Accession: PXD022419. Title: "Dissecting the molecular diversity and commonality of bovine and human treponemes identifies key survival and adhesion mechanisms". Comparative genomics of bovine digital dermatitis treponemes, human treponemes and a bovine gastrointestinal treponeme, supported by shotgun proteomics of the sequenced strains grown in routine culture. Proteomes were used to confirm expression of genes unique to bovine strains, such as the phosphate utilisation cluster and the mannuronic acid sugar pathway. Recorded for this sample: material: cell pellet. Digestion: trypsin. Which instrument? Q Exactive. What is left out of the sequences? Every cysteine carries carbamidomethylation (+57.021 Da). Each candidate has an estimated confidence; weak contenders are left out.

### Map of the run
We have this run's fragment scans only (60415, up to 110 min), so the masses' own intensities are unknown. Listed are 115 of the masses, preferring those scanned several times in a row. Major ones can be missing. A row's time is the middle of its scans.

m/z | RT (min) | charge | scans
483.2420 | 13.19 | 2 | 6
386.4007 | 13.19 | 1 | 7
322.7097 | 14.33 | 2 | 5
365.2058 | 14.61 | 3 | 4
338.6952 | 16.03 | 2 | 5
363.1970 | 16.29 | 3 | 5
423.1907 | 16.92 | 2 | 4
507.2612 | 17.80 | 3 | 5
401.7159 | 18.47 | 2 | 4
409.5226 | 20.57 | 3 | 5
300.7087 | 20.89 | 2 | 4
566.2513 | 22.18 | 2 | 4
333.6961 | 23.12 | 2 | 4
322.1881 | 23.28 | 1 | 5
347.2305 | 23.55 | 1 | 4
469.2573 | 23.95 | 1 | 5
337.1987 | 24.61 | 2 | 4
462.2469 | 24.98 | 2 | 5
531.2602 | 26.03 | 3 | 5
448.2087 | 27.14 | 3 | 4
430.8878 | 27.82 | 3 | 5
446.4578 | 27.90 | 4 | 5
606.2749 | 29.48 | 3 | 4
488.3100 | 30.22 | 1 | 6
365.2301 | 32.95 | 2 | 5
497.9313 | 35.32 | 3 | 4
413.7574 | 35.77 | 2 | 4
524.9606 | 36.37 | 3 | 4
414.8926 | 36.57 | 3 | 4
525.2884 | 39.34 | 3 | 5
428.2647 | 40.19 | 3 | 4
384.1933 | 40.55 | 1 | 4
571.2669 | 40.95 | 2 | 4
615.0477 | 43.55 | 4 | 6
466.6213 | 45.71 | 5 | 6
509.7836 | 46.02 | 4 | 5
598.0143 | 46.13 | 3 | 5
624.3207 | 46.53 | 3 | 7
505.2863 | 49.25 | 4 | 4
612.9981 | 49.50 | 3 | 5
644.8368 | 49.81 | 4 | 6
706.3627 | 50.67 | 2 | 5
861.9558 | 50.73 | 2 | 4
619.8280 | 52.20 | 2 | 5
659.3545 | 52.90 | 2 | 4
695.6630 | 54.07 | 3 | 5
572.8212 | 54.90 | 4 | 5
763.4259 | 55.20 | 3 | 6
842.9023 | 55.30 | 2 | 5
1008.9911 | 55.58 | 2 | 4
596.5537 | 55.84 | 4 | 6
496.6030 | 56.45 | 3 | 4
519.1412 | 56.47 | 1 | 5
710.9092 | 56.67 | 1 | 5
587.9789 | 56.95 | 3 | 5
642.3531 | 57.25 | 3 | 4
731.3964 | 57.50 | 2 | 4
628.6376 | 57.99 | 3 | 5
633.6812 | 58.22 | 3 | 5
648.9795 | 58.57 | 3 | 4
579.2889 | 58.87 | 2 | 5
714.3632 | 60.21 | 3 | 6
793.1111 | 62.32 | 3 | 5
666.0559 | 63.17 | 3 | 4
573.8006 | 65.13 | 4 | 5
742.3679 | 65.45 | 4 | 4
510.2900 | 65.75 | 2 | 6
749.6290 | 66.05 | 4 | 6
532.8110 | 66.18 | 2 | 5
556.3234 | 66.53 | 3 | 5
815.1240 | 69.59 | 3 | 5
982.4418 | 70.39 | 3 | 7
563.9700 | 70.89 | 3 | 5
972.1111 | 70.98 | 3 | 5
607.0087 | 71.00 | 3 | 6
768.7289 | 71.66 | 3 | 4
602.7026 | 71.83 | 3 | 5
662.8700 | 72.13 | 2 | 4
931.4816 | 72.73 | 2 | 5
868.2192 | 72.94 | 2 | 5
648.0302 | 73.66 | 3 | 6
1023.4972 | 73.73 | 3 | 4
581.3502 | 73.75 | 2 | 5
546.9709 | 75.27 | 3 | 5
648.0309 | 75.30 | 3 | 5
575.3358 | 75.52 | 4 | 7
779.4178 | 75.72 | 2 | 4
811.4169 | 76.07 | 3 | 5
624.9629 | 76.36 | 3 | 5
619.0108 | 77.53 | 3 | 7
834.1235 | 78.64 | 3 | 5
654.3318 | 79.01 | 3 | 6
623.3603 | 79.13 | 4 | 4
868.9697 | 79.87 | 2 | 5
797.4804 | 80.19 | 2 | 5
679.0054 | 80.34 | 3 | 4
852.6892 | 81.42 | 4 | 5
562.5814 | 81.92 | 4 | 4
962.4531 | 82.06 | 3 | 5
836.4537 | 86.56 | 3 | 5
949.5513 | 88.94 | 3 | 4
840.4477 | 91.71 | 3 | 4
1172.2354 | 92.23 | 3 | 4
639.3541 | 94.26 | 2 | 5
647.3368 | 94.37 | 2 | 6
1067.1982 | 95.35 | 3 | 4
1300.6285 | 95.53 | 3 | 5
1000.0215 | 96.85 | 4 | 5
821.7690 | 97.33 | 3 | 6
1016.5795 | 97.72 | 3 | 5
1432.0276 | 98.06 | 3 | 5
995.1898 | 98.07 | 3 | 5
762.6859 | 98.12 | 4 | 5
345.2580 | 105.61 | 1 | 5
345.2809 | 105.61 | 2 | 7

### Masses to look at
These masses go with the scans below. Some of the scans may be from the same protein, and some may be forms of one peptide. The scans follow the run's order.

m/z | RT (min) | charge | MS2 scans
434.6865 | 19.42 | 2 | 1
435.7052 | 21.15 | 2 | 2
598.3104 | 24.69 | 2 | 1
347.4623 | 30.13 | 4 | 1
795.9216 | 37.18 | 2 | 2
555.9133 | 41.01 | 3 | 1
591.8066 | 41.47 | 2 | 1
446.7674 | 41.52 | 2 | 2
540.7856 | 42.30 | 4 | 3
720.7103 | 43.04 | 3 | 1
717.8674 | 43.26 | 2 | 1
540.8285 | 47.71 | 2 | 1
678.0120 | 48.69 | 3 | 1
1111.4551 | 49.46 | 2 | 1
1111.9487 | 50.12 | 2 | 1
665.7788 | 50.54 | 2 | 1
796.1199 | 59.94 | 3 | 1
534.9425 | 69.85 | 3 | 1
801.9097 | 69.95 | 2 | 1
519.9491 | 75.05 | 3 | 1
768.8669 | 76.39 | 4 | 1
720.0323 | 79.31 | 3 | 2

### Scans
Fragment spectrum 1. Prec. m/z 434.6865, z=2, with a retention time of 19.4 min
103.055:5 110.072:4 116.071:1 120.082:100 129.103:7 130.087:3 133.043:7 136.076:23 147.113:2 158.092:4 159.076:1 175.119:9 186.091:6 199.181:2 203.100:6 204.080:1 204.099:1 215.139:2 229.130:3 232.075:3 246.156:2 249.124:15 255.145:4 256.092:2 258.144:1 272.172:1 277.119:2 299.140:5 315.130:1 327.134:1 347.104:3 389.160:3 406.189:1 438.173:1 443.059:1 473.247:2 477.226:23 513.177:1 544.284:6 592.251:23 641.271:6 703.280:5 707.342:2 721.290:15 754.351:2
Peak labels:
- F immonium, 120.082
- y5, 592.251
- y4, 477.226
- a2, 249.124
- y6, 721.290
- y1, 175.119
- C(cam) immonium, 133.043
- y6-H2O, 703.280
- y1-NH3, 158.092
- y3-NH3, 389.160
- internal AC, 232.075
- y2-NH3, 229.130
- internal DAC, 347.104
- y2, 246.156
- b2, 277.119
- y3, 406.189
- internal AC-CO, 204.080
Assignment: FEDACAR (prob. 99%)
From: 2-hydroxyacyl-CoA dehydratase subunit D (fldB, A0A0B7GS50, Treponema phagedenis)

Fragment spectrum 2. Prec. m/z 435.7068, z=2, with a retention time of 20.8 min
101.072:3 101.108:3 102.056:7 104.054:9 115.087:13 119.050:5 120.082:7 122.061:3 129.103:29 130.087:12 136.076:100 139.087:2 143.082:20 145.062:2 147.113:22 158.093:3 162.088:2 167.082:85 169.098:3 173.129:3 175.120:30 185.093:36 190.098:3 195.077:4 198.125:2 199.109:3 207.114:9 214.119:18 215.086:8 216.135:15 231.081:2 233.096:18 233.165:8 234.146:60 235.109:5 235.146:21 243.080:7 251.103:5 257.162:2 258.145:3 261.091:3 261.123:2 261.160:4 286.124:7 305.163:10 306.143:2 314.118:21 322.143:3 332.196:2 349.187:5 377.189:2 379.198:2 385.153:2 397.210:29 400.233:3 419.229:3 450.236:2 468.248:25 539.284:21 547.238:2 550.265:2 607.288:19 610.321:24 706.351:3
Peak labels:
- Y immonium, 136.076
- y2, 234.146
- y1-H2O, 129.103
- y3, 397.210
- y4, 468.248
- y6, 610.321
- y1, 147.113
- b3-H2O, 314.118
- y5, 539.284
- internal AA, 143.082
- internal AAA, 214.119
- a2, 233.096
- y2-H2O, 216.135
- internal AA-CO, 115.087
- y1-NH3, 130.087
- internal AY-CO, 207.114
- M immonium, 104.054
- a1, 102.056
- b2-H2O, 243.080
- internal AY, 235.109
- internal YS, 251.103
- internal AYS, 322.143
- K immonium, 101.108
- b2, 261.091
- b4-H2O, 385.153
- y4-H2O, 450.236
- y3-H2O, 379.198
Assignment: EMAAAYSK (prob. 99%)
From: 2-hydroxyacyl-CoA dehydratase subunit D (fldB, A0A0B7GS50, Treponema phagedenis)
Probably mixed in: YVGMSGQK (2+), giving y3 332.196, y4 419.229, y5 550.265, y6 607.288

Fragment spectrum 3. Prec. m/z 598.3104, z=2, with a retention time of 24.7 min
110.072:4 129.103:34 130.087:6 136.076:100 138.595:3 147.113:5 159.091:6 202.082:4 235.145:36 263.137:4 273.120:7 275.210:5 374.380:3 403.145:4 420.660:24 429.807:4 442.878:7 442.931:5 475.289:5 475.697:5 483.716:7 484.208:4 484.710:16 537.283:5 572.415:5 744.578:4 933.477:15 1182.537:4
Peak labels:
- Y immonium, 136.076
- a2, 235.145
- y1-H2O, 129.103
- y8, 933.477
- internal SNA, 273.120
- W immonium, 159.091
- y1-NH3, 130.087
- y2, 275.210
- y1, 147.113
- y4, 475.289
- internal SN, 202.082
- b2, 263.137
Assignment: VYSNAWEAKK (prob. 90%)
From: 2-hydroxyacyl-CoA dehydratase subunit D (fldB, A0A0B7GS50, Treponema phagedenis)

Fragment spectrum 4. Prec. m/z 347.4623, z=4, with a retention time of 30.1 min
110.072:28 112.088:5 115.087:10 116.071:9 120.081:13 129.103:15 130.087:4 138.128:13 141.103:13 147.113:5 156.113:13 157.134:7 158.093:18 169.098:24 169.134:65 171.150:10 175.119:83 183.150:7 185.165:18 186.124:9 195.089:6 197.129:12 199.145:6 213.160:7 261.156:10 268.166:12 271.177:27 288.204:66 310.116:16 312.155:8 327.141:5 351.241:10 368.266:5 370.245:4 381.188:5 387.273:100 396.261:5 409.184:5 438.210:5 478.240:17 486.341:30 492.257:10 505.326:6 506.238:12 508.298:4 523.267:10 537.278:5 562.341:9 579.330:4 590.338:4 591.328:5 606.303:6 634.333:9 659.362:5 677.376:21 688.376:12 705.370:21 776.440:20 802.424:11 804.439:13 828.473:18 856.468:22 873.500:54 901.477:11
Peak labels:
- y3, 387.273
- y1, 175.119
- y2, 288.204
- a2, 169.134
- y4, 486.341
- H immonium, 110.072
- y2-NH3, 271.177
- internal PA, 169.098
- y1-NH3, 158.093
- internal VL-CO, 185.165
- a5, 478.240
- internal DGH, 310.116
- internal PA-CO, 141.103
- b5, 506.238
- internal PAV, 268.166
- b2, 197.129
- b8, 802.424
- internal VV-CO, 171.150
- b6, 634.333
- b3, 312.155
- internal VL, 213.160
- internal GH, 195.089
- internal VV, 199.145
- R-NH3 immonium, 112.088
- internal VDGH, 409.184
- internal DGHK, 438.210
- internal KPAV, 396.261
- y3-NH3, 370.245
Assignment: PVDGHKPAVVVLR (prob. 99%)
From: 2-hydroxyacyl-CoA dehydratase subunit D (fldB, A0A0B7GS50, Treponema phagedenis)

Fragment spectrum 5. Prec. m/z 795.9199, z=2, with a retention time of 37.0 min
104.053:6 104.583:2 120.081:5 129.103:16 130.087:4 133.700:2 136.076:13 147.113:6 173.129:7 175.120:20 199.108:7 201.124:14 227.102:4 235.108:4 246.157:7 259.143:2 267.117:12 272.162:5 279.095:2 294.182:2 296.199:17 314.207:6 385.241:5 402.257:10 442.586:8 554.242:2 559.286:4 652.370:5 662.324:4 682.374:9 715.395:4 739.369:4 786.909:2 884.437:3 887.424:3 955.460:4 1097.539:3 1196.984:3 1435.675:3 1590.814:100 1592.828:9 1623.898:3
Peak labels:
- prec, 1590.814
- y1, 175.120
- b3-H2O, 296.199
- b2, 201.124
- Y immonium, 136.076
- y3, 402.257
- a2, 173.129
- b3, 314.207
- internal SLA, 272.162
- b4, 385.241
- y14(2+), 739.369
- y9-NH3, 955.460
- y6, 715.395
- y8-NH3, 884.437
- prec-H2O(2+), 786.909
Assignment: ISLAYAAGEPTDARR (prob. 99%)
From: 2-hydroxyacyl-CoA dehydratase subunit D (fldB, A0A0B7GS50, Treponema phagedenis)

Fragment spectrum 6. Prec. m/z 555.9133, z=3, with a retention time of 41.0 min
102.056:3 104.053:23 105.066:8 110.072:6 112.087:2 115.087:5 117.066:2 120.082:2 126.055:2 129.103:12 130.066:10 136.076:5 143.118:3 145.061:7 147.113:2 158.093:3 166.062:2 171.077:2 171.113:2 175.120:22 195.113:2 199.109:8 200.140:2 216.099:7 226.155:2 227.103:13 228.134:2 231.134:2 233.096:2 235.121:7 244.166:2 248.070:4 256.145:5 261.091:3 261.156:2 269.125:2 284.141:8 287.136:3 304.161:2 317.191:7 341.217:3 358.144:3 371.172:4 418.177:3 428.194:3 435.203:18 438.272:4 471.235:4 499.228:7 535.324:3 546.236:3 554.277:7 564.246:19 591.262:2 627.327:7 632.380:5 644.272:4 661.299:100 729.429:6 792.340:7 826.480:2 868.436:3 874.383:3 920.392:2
Peak labels:
- y5, 661.299
- M immonium, 104.053
- y1, 175.120
- y4, 564.246
- y3, 435.203
- internal PE, 227.103
- internal PE-CO, 199.109
- internal PW, 284.141
- internal SG, 145.061
- internal SGA, 216.099
- internal PWSGA, 499.228
- y6, 792.340
- internal PW-CO, 256.145
- b2, 248.070
- internal PWS, 371.172
- y5-NH3, 644.272
- internal PWSG, 428.194
- internal MPE, 358.144
- b8, 874.383
- internal EM, 261.091
- y4-H2O, 546.236
- y3-NH3, 418.177
- y1-NH3, 158.093
- y2-NH3, 287.136
- E immonium, 102.056
- y8, 920.392
- y2, 304.161
- internal EM-CO, 233.096
- internal SG-CO, 117.066
- R-NH3 immonium, 112.087
- internal KP, 226.155
Assignment: SCKPWSGAMPEMER (prob. 99%)
From: 2-hydroxyacyl-CoA dehydratase subunit D (fldB, A0A0B7GS50, Treponema phagedenis)

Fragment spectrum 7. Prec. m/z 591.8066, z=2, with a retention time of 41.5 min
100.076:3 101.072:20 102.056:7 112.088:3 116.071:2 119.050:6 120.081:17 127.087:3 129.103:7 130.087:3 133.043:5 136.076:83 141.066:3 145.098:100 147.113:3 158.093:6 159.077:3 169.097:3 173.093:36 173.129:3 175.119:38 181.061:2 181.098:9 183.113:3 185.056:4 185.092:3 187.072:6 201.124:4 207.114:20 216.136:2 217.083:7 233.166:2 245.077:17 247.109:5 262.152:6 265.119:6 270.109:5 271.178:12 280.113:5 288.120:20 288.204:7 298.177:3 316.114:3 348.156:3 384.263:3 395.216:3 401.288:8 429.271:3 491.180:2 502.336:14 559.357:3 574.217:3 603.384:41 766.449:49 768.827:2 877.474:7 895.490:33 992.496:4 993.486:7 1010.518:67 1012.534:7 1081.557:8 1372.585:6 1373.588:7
Peak labels:
- a2, 145.098
- Y immonium, 136.076
- y8, 1010.518
- y6, 766.449
- y5, 603.384
- y1, 175.119
- b2, 173.093
- y7, 895.490
- b3, 288.120
- internal DE, 245.077
- y4, 502.336
- y2-NH3, 271.178
- y3, 401.288
- y9, 1081.557
- internal DE-CO, 217.083
- y2, 288.204
- y7-H2O, 877.474
- E immonium, 102.056
- y8-NH3, 993.486
- internal AD, 187.072
- y1-NH3, 158.093
- internal YT, 265.119
- b3-H2O, 270.109
- internal YT-H2O, 247.109
- internal TTII, 429.271
- internal ADE, 316.114
- internal AD-CO, 159.077
- R-NH3 immonium, 112.088
- y3-NH3, 384.263
Assignment: TADEYTTIIR (prob. 99%)
From: Type III pantothenate kinase (coaX, A0A0B7GVM8, Treponema phagedenis)

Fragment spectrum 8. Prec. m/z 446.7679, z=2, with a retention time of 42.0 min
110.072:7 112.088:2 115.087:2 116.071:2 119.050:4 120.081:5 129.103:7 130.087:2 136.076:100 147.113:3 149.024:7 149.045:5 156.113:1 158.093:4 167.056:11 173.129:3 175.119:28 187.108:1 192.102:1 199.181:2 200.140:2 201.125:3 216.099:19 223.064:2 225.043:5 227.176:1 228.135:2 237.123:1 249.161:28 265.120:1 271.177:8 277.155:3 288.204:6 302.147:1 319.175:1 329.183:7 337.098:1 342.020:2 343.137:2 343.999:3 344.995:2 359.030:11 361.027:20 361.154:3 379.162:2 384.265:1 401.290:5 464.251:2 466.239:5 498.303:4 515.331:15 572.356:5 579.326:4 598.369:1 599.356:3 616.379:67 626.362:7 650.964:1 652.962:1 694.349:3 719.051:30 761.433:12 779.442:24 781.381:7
Peak labels:
- Y immonium, 136.076
- y5, 616.379
- y1, 175.119
- a2, 249.161
- y6, 779.442
- internal TN, 216.099
- y4, 515.331
- y6-H2O, 761.433
- y2-NH3, 271.177
- internal TNI, 329.183
- y2, 288.204
- y3, 401.290
- y1-NH3, 158.093
- y4-NH3, 498.303
- y5-NH3, 599.356
- b2, 277.155
- internal YTN-H2O, 361.154
- internal NI, 228.135
- internal IL-CO, 199.181
- R-NH3 immonium, 112.088
- internal YTN, 379.162
- internal NI-CO, 200.140
- internal IL, 227.176
- internal YT, 265.120
- internal YT-CO, 237.123
- y3-NH3, 384.265
- y5-H2O, 598.369
Assignment: LYTNILR (prob. 99%)
From: Type III pantothenate kinase (coaX, A0A0B7GVM8, Treponema phagedenis)
Probably mixed in: ISDIFSGR (2+), giving b2 201.125, y3 319.175, y4 466.239, y5 579.326, y6 694.349, y7 781.381

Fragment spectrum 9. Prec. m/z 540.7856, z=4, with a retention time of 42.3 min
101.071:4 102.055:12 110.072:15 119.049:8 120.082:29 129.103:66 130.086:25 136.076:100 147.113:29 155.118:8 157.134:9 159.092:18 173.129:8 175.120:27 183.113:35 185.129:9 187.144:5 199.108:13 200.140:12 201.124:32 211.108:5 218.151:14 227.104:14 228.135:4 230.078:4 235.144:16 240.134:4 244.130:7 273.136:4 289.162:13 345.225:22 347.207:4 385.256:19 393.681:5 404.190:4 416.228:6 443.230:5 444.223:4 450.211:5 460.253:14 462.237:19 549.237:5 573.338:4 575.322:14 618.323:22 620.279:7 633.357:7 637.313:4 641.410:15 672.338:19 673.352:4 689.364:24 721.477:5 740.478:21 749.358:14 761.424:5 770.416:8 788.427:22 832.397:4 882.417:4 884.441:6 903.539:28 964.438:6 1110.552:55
Peak labels:
- Y immonium, 136.076
- y1-H2O, 129.103
- y11, 1110.552
- b2-NH3, 183.113
- y2-NH3, 201.124
- y1, 147.113
- F immonium, 120.082
- y1-NH3, 130.086
- b6, 689.364
- b7, 788.427
- b4, 462.237
- b6-NH3, 672.338
- H immonium, 110.072
- b5, 575.322
- internal PE, 227.104
- y2, 218.151
- internal PE-CO, 199.108
- b2, 200.140
- E immonium, 102.055
- y8, 770.416
- internal PENHAA, 620.279
- y7, 633.357
- internal AAT, 244.130
- b4-H2O, 444.223
- b3, 347.207
- internal LN, 228.135
- y12(2+), 637.313
Assignment: KAFDLNVVYPENHAATTAAK (prob. 99%)
From: 2-hydroxyacyl-CoA dehydratase subunit D (fldB, A0A0B7GS50, Treponema phagedenis)

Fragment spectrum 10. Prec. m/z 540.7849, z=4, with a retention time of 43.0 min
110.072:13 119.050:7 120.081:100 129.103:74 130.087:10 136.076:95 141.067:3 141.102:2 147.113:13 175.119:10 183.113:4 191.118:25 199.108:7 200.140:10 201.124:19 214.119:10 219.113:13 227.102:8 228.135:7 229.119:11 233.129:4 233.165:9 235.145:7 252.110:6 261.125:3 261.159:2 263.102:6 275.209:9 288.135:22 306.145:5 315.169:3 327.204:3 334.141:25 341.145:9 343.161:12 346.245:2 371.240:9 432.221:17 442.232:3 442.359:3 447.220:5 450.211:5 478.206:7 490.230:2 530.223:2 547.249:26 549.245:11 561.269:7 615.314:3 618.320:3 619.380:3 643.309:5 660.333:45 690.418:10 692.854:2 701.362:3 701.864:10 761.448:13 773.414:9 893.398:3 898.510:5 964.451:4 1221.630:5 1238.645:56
Peak labels:
- F immonium, 120.081
- Y immonium, 136.076
- y1-H2O, 129.103
- y12, 1238.645
- b6, 660.333
- b3, 334.141
- a2, 191.118
- internal DL-CO, 201.124
- H immonium, 110.072
- y1, 147.113
- y8, 761.448
- b2, 219.113
- internal DLN, 343.161
- internal PENHA, 549.245
- internal DL, 229.119
- y7, 690.418
- y1-NH3, 130.087
- internal AK, 200.140
- internal NV, 214.119
- internal PEN, 341.145
- y2, 275.209
- internal PE, 227.102
- internal PE-CO, 199.108
- internal LN, 228.135
- internal PENH, 478.206
- b5, 561.269
- internal FD, 263.102
- internal NH, 252.110
- b4, 447.220
- y12-NH3, 1221.630
- y9, 898.510
- a3, 306.145
- b6-NH3, 643.309
- internal YP-CO, 233.129
- internal LNV, 327.204
- y13(2+), 701.362
- internal YP, 261.125
- internal DLNV, 442.232
- y6, 619.380
- y13-NH3(2+), 692.854
- y3, 346.245
- internal FDLN, 490.230
Assignment: AFDLNVVYPENHAATTAAKK (prob. 99%)
From: 2-hydroxyacyl-CoA dehydratase subunit D (fldB, A0A0B7GS50, Treponema phagedenis)

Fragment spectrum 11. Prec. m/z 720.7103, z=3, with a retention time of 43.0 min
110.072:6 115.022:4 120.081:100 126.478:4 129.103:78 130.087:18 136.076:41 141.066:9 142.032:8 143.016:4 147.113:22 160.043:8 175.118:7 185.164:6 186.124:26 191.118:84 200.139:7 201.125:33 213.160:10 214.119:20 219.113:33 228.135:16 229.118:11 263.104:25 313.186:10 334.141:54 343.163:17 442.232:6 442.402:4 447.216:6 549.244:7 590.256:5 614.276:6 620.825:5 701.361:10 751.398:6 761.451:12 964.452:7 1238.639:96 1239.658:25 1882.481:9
The same neutral mass as scan 10, at another charge and at about the same time. Shared peaks include that scan's b2, b3, y1, y8, y12 and y13(2+).
Peak labels:
- F immonium, 120.081
- y12, 1238.639
- a2, 191.118
- y1-H2O, 129.103
- b3, 334.141
- Y immonium, 136.076
- b2, 219.113
- internal DL-CO, 201.125
- internal NV-CO, 186.124
- internal FD, 263.104
- y1, 147.113
- internal NV, 214.119
- y1-NH3, 130.087
- internal DLN, 343.163
- internal LN, 228.135
- y8, 761.451
- internal DL, 229.118
- internal NVV, 313.186
- y13(2+), 701.361
- internal PENHA, 549.244
- internal AK, 200.139
- internal DLNV, 442.232
- H immonium, 110.072
Assignment: AFDLNVVYPENHAATTAAKK (prob. 90%)
From: 2-hydroxyacyl-CoA dehydratase subunit D (fldB, A0A0B7GS50, Treponema phagedenis)

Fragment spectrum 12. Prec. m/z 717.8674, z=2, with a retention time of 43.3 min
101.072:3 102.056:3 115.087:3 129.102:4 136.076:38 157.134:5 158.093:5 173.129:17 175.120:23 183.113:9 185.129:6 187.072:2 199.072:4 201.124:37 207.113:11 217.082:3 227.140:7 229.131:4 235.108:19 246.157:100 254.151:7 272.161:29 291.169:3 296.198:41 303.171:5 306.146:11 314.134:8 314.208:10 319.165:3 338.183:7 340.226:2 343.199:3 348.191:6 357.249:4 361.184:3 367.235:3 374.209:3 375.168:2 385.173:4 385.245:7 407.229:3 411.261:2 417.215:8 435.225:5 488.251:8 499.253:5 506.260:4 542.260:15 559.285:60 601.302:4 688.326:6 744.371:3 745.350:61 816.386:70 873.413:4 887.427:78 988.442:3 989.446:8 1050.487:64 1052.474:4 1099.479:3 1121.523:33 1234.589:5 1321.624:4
Relative to scan 5, this peptide measures about 156.11 Da lighter. The peaks in common include scan 5's b2, b3, b4 and y1. Shifted by that mass: scan 5's y3 to 246.157 (y2 here), y6 to 559.285 (y5 here).
Peak labels:
- y2, 246.157
- y9, 887.427
- y8, 816.386
- y10, 1050.487
- y7, 745.350
- y5, 559.285
- b3-H2O, 296.198
- Y immonium, 136.076
- b2, 201.124
- y11, 1121.523
- internal SLA, 272.161
- y1, 175.120
- internal AY, 235.108
- a2, 173.129
- y5-NH3, 542.260
- internal AY-CO, 207.113
- internal AYA, 306.146
- b3, 314.208
- b2-H2O, 183.113
- internal PTD, 314.134
- internal SLA-H2O, 254.151
- b4, 385.245
- internal LAY, 348.191
- internal LA, 185.129
- y6, 688.326
- y1-NH3, 158.093
- internal SLAY, 435.225
- internal LA-CO, 157.134
- internal TD-H2O, 199.072
- y2-NH3, 229.131
- internal GEPT, 385.173
- a4, 357.249
- E immonium, 102.056
- internal TD, 217.082
- y3, 361.184
- b4-H2O, 367.235
- internal GE, 187.072
Assignment: ISLAYAAGEPTDAR (prob. 99%)
From: 2-hydroxyacyl-CoA dehydratase subunit D (fldB, A0A0B7GS50, Treponema phagedenis)

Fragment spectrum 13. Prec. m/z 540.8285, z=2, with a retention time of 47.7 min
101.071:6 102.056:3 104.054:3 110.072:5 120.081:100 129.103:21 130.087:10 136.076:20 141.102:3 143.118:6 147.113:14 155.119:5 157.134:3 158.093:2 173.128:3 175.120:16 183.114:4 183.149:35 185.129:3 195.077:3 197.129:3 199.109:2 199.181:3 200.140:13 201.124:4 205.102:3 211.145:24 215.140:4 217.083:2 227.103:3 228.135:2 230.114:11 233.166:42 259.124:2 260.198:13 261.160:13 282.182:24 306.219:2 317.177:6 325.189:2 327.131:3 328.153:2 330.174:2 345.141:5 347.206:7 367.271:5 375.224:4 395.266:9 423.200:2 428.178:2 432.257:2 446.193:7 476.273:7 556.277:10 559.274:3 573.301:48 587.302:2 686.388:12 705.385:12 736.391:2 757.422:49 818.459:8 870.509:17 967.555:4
Peak labels:
- y7, 757.422
- y5, 573.301
- a2, 183.149
- b2, 211.145
- internal PIA, 282.182
- y8, 870.509
- y1, 175.120
- y6, 686.388
- y5-NH3, 556.277
- b4, 395.266
- y3, 347.206
- a4, 367.271
- y9, 967.555
- E immonium, 102.056
- y1-NH3, 158.093
- internal PET, 328.153
- b3-H2O, 306.219
Assignment: LPIAIPETAR (prob. 99%)
From: Type III pantothenate kinase (coaX, A0A0B7GVM8, Treponema phagedenis)
Probably mixed in: FLLTQTDIK (2+), giving y1 147.113, y2 260.198, b2 261.160, y3 375.224, y4 476.273, y6 705.385, y7 818.459

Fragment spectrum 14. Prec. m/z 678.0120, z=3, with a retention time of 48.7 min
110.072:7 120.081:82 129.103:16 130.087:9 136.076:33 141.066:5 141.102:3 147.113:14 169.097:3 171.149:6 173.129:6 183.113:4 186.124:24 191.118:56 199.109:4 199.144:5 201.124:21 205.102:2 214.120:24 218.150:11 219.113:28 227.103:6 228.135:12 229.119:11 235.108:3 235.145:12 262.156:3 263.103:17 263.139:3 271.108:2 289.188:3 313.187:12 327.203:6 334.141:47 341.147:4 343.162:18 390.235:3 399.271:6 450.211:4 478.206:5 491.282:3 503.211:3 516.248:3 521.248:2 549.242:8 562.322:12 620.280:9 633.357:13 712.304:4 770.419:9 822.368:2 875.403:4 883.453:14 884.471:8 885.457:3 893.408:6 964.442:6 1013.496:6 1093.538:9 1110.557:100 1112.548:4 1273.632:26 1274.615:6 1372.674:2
Compared with scan 11, the neutral mass is about 128.09 Da lighter. Recurring here: scan 11's b2, b3 and y1. Moved by the same mass: scan 11's y8 to 633.357 (y7 here), y12 to 1110.557 (y11 here).
Peak labels:
- y11, 1110.557
- F immonium, 120.081
- a2, 191.118
- b3, 334.141
- Y immonium, 136.076
- b2, 219.113
- y12, 1273.632
- internal NV, 214.120
- internal NV-CO, 186.124
- y2-NH3, 201.124
- internal DLN, 343.162
- internal FD, 263.103
- y1-H2O, 129.103
- y1, 147.113
- y7, 633.357
- y6, 562.322
- internal LN, 228.135
- internal VY-CO, 235.145
- internal NVV, 313.187
- y2, 218.150
- internal DL, 229.119
- y11-NH3, 1093.538
- y8, 770.419
- y1-NH3, 130.087
- internal PENHAA, 620.280
- internal PENHA, 549.242
- H immonium, 110.072
- internal PE, 227.103
- y10, 1013.496
- internal LNV, 327.203
- internal VV-CO, 171.149
- internal PENH, 478.206
- internal VV, 199.144
- internal PEN, 341.147
- internal PE-CO, 199.109
- y4, 390.235
- y3, 289.188
- internal VY, 263.139
- y5, 491.282
- internal FD-CO, 235.108
Assignment: AFDLNVVYPENHAATTAAK (prob. 99%)
From: 2-hydroxyacyl-CoA dehydratase subunit D (fldB, A0A0B7GS50, Treponema phagedenis)

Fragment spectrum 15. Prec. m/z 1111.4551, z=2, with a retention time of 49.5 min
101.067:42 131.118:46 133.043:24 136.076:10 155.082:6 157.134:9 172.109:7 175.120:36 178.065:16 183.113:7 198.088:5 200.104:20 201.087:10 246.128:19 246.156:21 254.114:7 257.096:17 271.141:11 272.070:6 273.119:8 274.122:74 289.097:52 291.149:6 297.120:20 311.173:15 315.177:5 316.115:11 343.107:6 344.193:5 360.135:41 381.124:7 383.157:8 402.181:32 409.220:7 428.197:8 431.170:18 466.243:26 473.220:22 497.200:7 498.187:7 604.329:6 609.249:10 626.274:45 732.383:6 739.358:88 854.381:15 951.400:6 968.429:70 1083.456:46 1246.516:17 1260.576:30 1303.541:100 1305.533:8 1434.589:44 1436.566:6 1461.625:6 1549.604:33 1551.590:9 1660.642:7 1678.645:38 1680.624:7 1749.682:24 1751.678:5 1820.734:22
Peak labels:
- y11, 1303.541
- y6, 739.358
- b2, 274.122
- y8, 968.429
- internal CQ, 289.097
- y9, 1083.456
- y5, 626.274
- y12, 1434.589
- internal CQA, 360.135
- y14, 1678.645
- y1, 175.120
- y13, 1549.604
- b3, 402.181
- y4, 466.243
- C(cam) immonium, 133.043
- y15, 1749.682
- y16, 1820.734
- b4, 473.220
- y2, 246.156
- internal QA, 200.104
- a2, 246.128
- internal CQAA, 431.170
- y10, 1246.516
- y7, 854.381
- internal QAA, 271.141
- internal AED, 316.115
- Y immonium, 136.076
- y5-NH3, 609.249
- internal AE, 201.087
- internal QA-CO, 172.109
- internal CGY, 381.124
- y3, 409.220
- y14-H2O, 1660.642
- y8-NH3, 951.400
Assignment: LCQAAEDMGYDNDICGYAR (prob. 99%)
From: 2-hydroxyacyl-CoA dehydratase subunit D (fldB, A0A0B7GS50, Treponema phagedenis)

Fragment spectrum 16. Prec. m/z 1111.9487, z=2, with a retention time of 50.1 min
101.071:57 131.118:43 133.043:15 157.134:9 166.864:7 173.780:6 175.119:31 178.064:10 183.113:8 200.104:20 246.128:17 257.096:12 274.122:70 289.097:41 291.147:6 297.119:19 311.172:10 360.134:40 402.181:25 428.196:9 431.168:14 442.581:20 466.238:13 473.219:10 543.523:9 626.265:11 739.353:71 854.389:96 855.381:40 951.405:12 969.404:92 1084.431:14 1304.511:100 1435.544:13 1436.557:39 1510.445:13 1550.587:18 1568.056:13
Relative to scan 15, this peptide measures about 0.99 Da heavier. Shared peaks include that scan's b2, b3, b4, y1, y4, y5, y6 and y7. Moved by the same mass: scan 15's y8 to 969.404, y9 to 1084.431, y11 to 1304.511, y13 to 1550.587.
Peak labels:
- y11, 1304.511
- y7, 854.389
- y8, 969.404
- y6, 739.353
- b2, 274.122
- Q immonium, 101.071
- internal CQ, 289.097
- internal CQA, 360.134
- y1, 175.119
- b3, 402.181
- internal QA, 200.104
- y13, 1550.587
- a2, 246.128
- C(cam) immonium, 133.043
- y9, 1084.431
- internal CQAA, 431.168
- y4, 466.238
- y12, 1435.544
- y8-H2O, 951.405
- y5, 626.265
- b4, 473.219
Assignment: LCQAAEDMGYDN(deam)DICGYAR (prob. 99%)
From: 2-hydroxyacyl-CoA dehydratase subunit D (fldB, A0A0B7GS50, Treponema phagedenis)

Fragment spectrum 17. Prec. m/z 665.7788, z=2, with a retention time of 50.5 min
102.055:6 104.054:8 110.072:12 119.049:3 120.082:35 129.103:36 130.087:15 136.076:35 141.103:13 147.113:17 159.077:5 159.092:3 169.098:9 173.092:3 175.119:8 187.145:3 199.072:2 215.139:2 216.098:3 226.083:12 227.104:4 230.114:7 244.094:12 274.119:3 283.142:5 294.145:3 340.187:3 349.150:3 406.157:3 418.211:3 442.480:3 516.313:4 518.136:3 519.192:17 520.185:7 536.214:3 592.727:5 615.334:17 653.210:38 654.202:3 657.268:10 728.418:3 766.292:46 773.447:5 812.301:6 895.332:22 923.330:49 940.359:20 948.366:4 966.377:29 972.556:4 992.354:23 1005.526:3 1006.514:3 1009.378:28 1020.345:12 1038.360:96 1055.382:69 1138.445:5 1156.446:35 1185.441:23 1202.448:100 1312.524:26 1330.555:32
Peak labels: no ion series assigned
Assignment: no confident match

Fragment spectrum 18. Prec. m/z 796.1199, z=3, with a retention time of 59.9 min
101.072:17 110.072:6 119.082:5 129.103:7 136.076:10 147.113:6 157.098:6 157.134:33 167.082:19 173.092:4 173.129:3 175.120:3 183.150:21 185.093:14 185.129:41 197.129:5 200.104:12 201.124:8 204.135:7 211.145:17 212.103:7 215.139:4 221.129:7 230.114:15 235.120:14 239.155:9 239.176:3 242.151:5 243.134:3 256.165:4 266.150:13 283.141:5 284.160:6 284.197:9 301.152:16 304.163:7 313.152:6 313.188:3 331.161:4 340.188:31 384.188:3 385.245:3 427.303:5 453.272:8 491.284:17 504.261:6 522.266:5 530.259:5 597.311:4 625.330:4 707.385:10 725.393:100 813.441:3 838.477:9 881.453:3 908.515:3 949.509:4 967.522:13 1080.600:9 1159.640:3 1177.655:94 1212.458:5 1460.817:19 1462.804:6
Peak labels:
- y7, 725.393
- y11, 1177.655
- b2, 185.129
- a2, 157.134
- internal PLE, 340.188
- internal LP-CO, 183.150
- y14, 1460.817
- internal PS-H2O, 167.082
- Q immonium, 101.072
- y5, 491.284
- internal LP, 211.145
- internal QTA, 301.152
- internal TQ, 230.114
- internal PS, 185.093
- internal PH, 235.120
- y9, 967.522
- internal PSV-H2O, 266.150
- internal AQ, 200.104
- y7-H2O, 707.385
- b3, 284.197
- y8, 838.477
- y10, 1080.600
- internal PLEI, 453.272
- internal VT, 201.124
- y1-H2O, 129.103
- y2, 204.135
- internal TQ-H2O, 212.103
- internal PS-CO, 157.098
- y1, 147.113
- internal PSV, 284.160
- H immonium, 110.072
- internal TQT-H2O, 313.152
- internal PHSSL, 522.266
- internal QTA-H2O, 283.141
- internal QL, 242.151
- internal VP, 197.129
- internal TA, 173.092
- internal LE-CO, 215.139
- internal TQT, 331.161
- y9-H2O, 949.509
- internal VT-CO, 173.129
- internal AQL, 313.188
- internal LE, 243.134
- b4, 385.245
- b9-H2O, 908.515
- y11-H2O, 1159.640
- b8, 813.441
Assignment: ALVTQTAQLPSVPLEIPHSSLGK (prob. 99%)
From: Type III pantothenate kinase (coaX, A0A0B7GVM8, Treponema phagedenis)

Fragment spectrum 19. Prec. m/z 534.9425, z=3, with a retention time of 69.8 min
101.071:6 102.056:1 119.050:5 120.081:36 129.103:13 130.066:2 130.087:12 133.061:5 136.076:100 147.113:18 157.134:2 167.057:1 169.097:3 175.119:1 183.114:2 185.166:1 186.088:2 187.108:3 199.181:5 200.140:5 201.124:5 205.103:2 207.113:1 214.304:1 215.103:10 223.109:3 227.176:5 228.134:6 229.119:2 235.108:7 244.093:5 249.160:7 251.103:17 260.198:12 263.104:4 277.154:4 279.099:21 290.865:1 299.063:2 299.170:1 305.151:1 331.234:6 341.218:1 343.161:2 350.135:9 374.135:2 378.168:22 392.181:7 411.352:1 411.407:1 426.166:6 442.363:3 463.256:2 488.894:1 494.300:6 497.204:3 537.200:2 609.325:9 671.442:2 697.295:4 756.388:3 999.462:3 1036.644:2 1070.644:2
Peak labels:
- Y immonium, 136.076
- F immonium, 120.081
- b3, 378.168
- internal DY, 279.099
- y1, 147.113
- internal DY-CO, 251.103
- y1-H2O, 129.103
- y1-NH3, 130.087
- y2, 260.198
- b2, 215.103
- y5, 609.325
- internal DYA, 350.135
- internal DYL, 392.181
- internal YA, 235.108
- internal YL-CO, 249.160
- y3, 331.234
- Q immonium, 101.071
- y4, 494.300
- internal FDY, 426.166
- internal LL-CO, 199.181
- internal LL, 227.176
- internal LD-CO, 201.124
- internal DQ, 244.093
- internal FD, 263.104
- internal YL, 277.154
- y6, 756.388
- y8, 999.462
- a2, 187.108
- internal FDYA, 497.204
- internal LD, 229.119
- internal YA-CO, 207.113
Assignment: VDYLLDQFDYAIK (prob. 99%)
From: 2-hydroxyacyl-CoA dehydratase subunit D (fldB, A0A0B7GS50, Treponema phagedenis)

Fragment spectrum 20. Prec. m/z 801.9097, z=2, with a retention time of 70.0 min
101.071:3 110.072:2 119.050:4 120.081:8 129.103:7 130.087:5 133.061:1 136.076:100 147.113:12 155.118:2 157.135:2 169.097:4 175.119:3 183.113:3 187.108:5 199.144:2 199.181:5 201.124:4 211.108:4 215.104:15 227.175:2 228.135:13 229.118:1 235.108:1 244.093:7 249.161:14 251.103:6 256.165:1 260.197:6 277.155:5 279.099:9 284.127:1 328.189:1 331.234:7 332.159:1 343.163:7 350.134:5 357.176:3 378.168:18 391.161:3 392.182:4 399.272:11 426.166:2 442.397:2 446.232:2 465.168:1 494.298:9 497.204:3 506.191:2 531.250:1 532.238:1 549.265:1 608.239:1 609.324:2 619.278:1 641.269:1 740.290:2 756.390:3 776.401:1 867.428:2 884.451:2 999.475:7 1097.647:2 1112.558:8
Same neutral mass as scan 19, in a different charge state and at about the same time. Shared peaks include that scan's b3, y1, y2, y3, y4, y5, y6 and y8.
Peak labels:
- Y immonium, 136.076
- b3, 378.168
- b2, 215.104
- internal YL-CO, 249.161
- y1, 147.113
- internal DY, 279.099
- y4, 494.298
- y9, 1112.558
- F immonium, 120.081
- y8, 999.475
- internal DQ, 244.093
- y3, 331.234
- y1-H2O, 129.103
- y2, 260.197
- internal DY-CO, 251.103
- internal DYA, 350.134
- internal LL-CO, 199.181
- internal YL, 277.155
- y1-NH3, 130.087
- a2, 187.108
- internal DYL, 392.182
- internal LD-CO, 201.124
- internal LDQ, 357.176
- y6, 756.390
- Q immonium, 101.071
- internal DQF, 391.161
- internal FDYA, 497.204
- y5, 609.324
- y7, 884.451
- internal LL, 227.175
- y7-NH3, 867.428
- internal FDY, 426.166
- internal DQFD, 506.191
- internal LD, 229.118
- internal YA, 235.108
Assignment: VDYLLDQFDYAIK (prob. 99%)
From: 2-hydroxyacyl-CoA dehydratase subunit D (fldB, A0A0B7GS50, Treponema phagedenis)

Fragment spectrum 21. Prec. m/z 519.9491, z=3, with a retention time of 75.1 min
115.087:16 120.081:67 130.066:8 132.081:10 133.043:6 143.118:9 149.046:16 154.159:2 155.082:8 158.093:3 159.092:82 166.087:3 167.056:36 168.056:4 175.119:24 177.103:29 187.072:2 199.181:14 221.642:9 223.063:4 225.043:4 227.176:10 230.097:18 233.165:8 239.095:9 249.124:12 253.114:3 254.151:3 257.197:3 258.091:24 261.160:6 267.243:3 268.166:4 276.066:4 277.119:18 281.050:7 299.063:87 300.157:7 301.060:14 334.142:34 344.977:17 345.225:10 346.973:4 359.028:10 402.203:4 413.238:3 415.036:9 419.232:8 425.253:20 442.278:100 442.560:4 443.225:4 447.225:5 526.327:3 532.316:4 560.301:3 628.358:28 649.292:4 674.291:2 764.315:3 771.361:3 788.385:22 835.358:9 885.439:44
Peak labels:
- y4, 442.278
- W immonium, 159.092
- F immonium, 120.081
- y7, 885.439
- internal FEG, 334.142
- y5, 628.358
- y1, 175.119
- internal PC, 258.091
- y6, 788.385
- y4-NH3, 425.253
- internal PC-CO, 230.097
- internal FE, 277.119
- a2, 199.181
- internal FE-CO, 249.124
- y3, 345.225
- b2, 227.176
- y4(2+), 221.642
- internal PG, 155.082
- internal LF-CO, 233.165
- internal EGI, 300.157
- internal LF, 261.160
- C(cam) immonium, 133.043
- internal LFEG, 447.225
- a5, 532.316
- y7(2+), 443.225
- internal GIP, 268.166
- b5, 560.301
- y1-NH3, 158.093
- y6-NH3, 771.361
- internal EG, 187.072
Assignment: ILFEGIPCWPGLR (prob. 99%)
From: 2-hydroxyacyl-CoA dehydratase subunit D (fldB, A0A0B7GS50, Treponema phagedenis)

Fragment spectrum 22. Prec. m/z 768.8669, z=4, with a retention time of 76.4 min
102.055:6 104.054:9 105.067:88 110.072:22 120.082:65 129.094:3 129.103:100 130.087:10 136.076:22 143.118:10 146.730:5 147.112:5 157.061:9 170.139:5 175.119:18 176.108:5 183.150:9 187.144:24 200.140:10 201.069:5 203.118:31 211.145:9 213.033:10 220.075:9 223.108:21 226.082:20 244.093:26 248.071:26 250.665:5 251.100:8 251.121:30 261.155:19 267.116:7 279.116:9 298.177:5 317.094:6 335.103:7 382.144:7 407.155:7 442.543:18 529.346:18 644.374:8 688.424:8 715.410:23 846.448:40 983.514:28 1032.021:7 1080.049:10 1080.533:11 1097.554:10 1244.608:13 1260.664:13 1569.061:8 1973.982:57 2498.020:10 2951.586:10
Peak labels:
- F immonium, 120.082
- y18, 1973.982
- y8, 846.448
- y9, 983.514
- b2, 248.071
- y7, 715.410
- H immonium, 110.072
- Y immonium, 136.076
- y1, 175.119
- y5, 529.346
- y10-NH3, 1080.533
- y10, 1097.554
- M immonium, 104.054
- a2, 220.075
- y6, 644.374
- internal SGFD, 407.155
- b3, 335.103
- internal SYM, 382.144
- b3-H2O, 317.094
- internal SPL, 298.177
Assignment: SCSYMSAKPSPLSGFDLFNHMADIVAAR (prob. 90%)
From: 2-hydroxyacyl-CoA dehydratase subunit D (fldB, A0A0B7GS50, Treponema phagedenis)

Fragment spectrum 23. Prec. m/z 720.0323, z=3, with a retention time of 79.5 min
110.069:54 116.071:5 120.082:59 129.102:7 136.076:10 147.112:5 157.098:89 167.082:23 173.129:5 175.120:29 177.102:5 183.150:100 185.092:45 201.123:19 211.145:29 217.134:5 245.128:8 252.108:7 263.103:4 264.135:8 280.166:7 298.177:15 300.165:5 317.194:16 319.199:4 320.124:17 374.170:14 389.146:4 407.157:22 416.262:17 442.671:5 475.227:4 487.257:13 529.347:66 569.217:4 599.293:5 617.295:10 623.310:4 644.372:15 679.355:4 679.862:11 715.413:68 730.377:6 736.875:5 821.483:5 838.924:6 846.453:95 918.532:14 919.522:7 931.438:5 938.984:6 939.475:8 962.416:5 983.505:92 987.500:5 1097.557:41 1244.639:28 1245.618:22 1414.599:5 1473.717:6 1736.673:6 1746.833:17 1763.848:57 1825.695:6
Against scan 22, this peptide measures about 914.36 Da lighter. Shared peaks include scan 22's y1, y5, y6, y7, y8, y9 and y10.
Peak labels:
- internal PL-CO, 183.150
- y8, 846.453
- y9, 983.505
- a2, 157.098
- y7, 715.413
- y5, 529.347
- F immonium, 120.082
- y16, 1763.848
- H immonium, 110.069
- b2, 185.092
- y10, 1097.557
- internal PL, 211.145
- y1, 175.120
- y11, 1244.639
- b2-H2O, 167.082
- internal SGFD, 407.157
- internal LS, 201.123
- internal GFD, 320.124
- y4, 416.262
- y16-NH3, 1746.833
- y3, 317.194
- y6, 644.372
- internal SPL, 298.177
- internal PLSGFD, 617.295
- b3-H2O, 264.135
- internal NH, 252.108
- internal SPL-H2O, 280.166
- y17(2+), 938.984
- y15(2+), 838.924
- internal LS-CO, 173.129
- y18(2+), 987.500
- y3-NH3, 300.165
- y13(2+), 736.875
- internal FD, 263.103
- y12(2+), 679.355
Assignment: PSPLSGFDLFNHMADIVAAR (prob. 99%)
From: 2-hydroxyacyl-CoA dehydratase subunit D (fldB, A0A0B7GS50, Treponema phagedenis)

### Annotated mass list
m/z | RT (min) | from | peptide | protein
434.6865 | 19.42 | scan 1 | FEDACAR | fldB
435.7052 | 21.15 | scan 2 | EMAAAYSK | fldB
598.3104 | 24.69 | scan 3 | VYSNAWEAKK | fldB
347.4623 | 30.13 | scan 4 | PVDGHKPAVVVLR | fldB
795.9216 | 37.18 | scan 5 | ISLAYAAGEPTDARR | fldB
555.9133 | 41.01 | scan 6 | SCKPWSGAMPEMER | fldB
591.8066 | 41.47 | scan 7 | TADEYTTIIR | coaX
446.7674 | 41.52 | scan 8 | LYTNILR | coaX
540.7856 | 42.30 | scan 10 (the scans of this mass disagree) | AFDLNVVYPENHAATTAAKK | fldB
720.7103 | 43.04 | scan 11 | AFDLNVVYPENHAATTAAKK | fldB
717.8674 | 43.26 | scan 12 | ISLAYAAGEPTDAR | fldB
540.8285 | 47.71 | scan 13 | LPIAIPETAR | coaX
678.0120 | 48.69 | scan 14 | AFDLNVVYPENHAATTAAK | fldB
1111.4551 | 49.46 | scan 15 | LCQAAEDMGYDNDICGYAR | fldB
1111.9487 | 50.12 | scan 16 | LCQAAEDMGYDN(deam)DICGYAR | fldB
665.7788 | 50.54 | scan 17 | no label | -
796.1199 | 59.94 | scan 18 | ALVTQTAQLPSVPLEIPHSSLGK | coaX
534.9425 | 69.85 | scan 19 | VDYLLDQFDYAIK | fldB
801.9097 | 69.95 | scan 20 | VDYLLDQFDYAIK | fldB
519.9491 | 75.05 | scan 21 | ILFEGIPCWPGLR | fldB
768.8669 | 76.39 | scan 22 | SCSYMSAKPSPLSGFDLFNHMADIVAAR | fldB
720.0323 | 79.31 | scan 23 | PSPLSGFDLFNHMADIVAAR | fldB

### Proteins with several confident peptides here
- Scans 1, 2, 3, 4, 5, 6, 9, 10, 11, 12, 14, 15, 16, 19, 20, 21, 22 and 23: 15 peptides of 2-hydroxyacyl-CoA dehydratase subunit D (fldB, A0A0B7GS50, Treponema phagedenis). These scans cover residues 14-26, 32-41, 59-79, 84-117, 167-179, 194-200, 211-238, 273-285, 316-323 and 356-369 of its 440 residues.
- Scans 7, 8, 13 and 18: 4 peptides of Type III pantothenate kinase (coaX, A0A0B7GVM8, Treponema phagedenis). These scans cover residues 34-50, 102-111 and 168-190 of its 264 residues.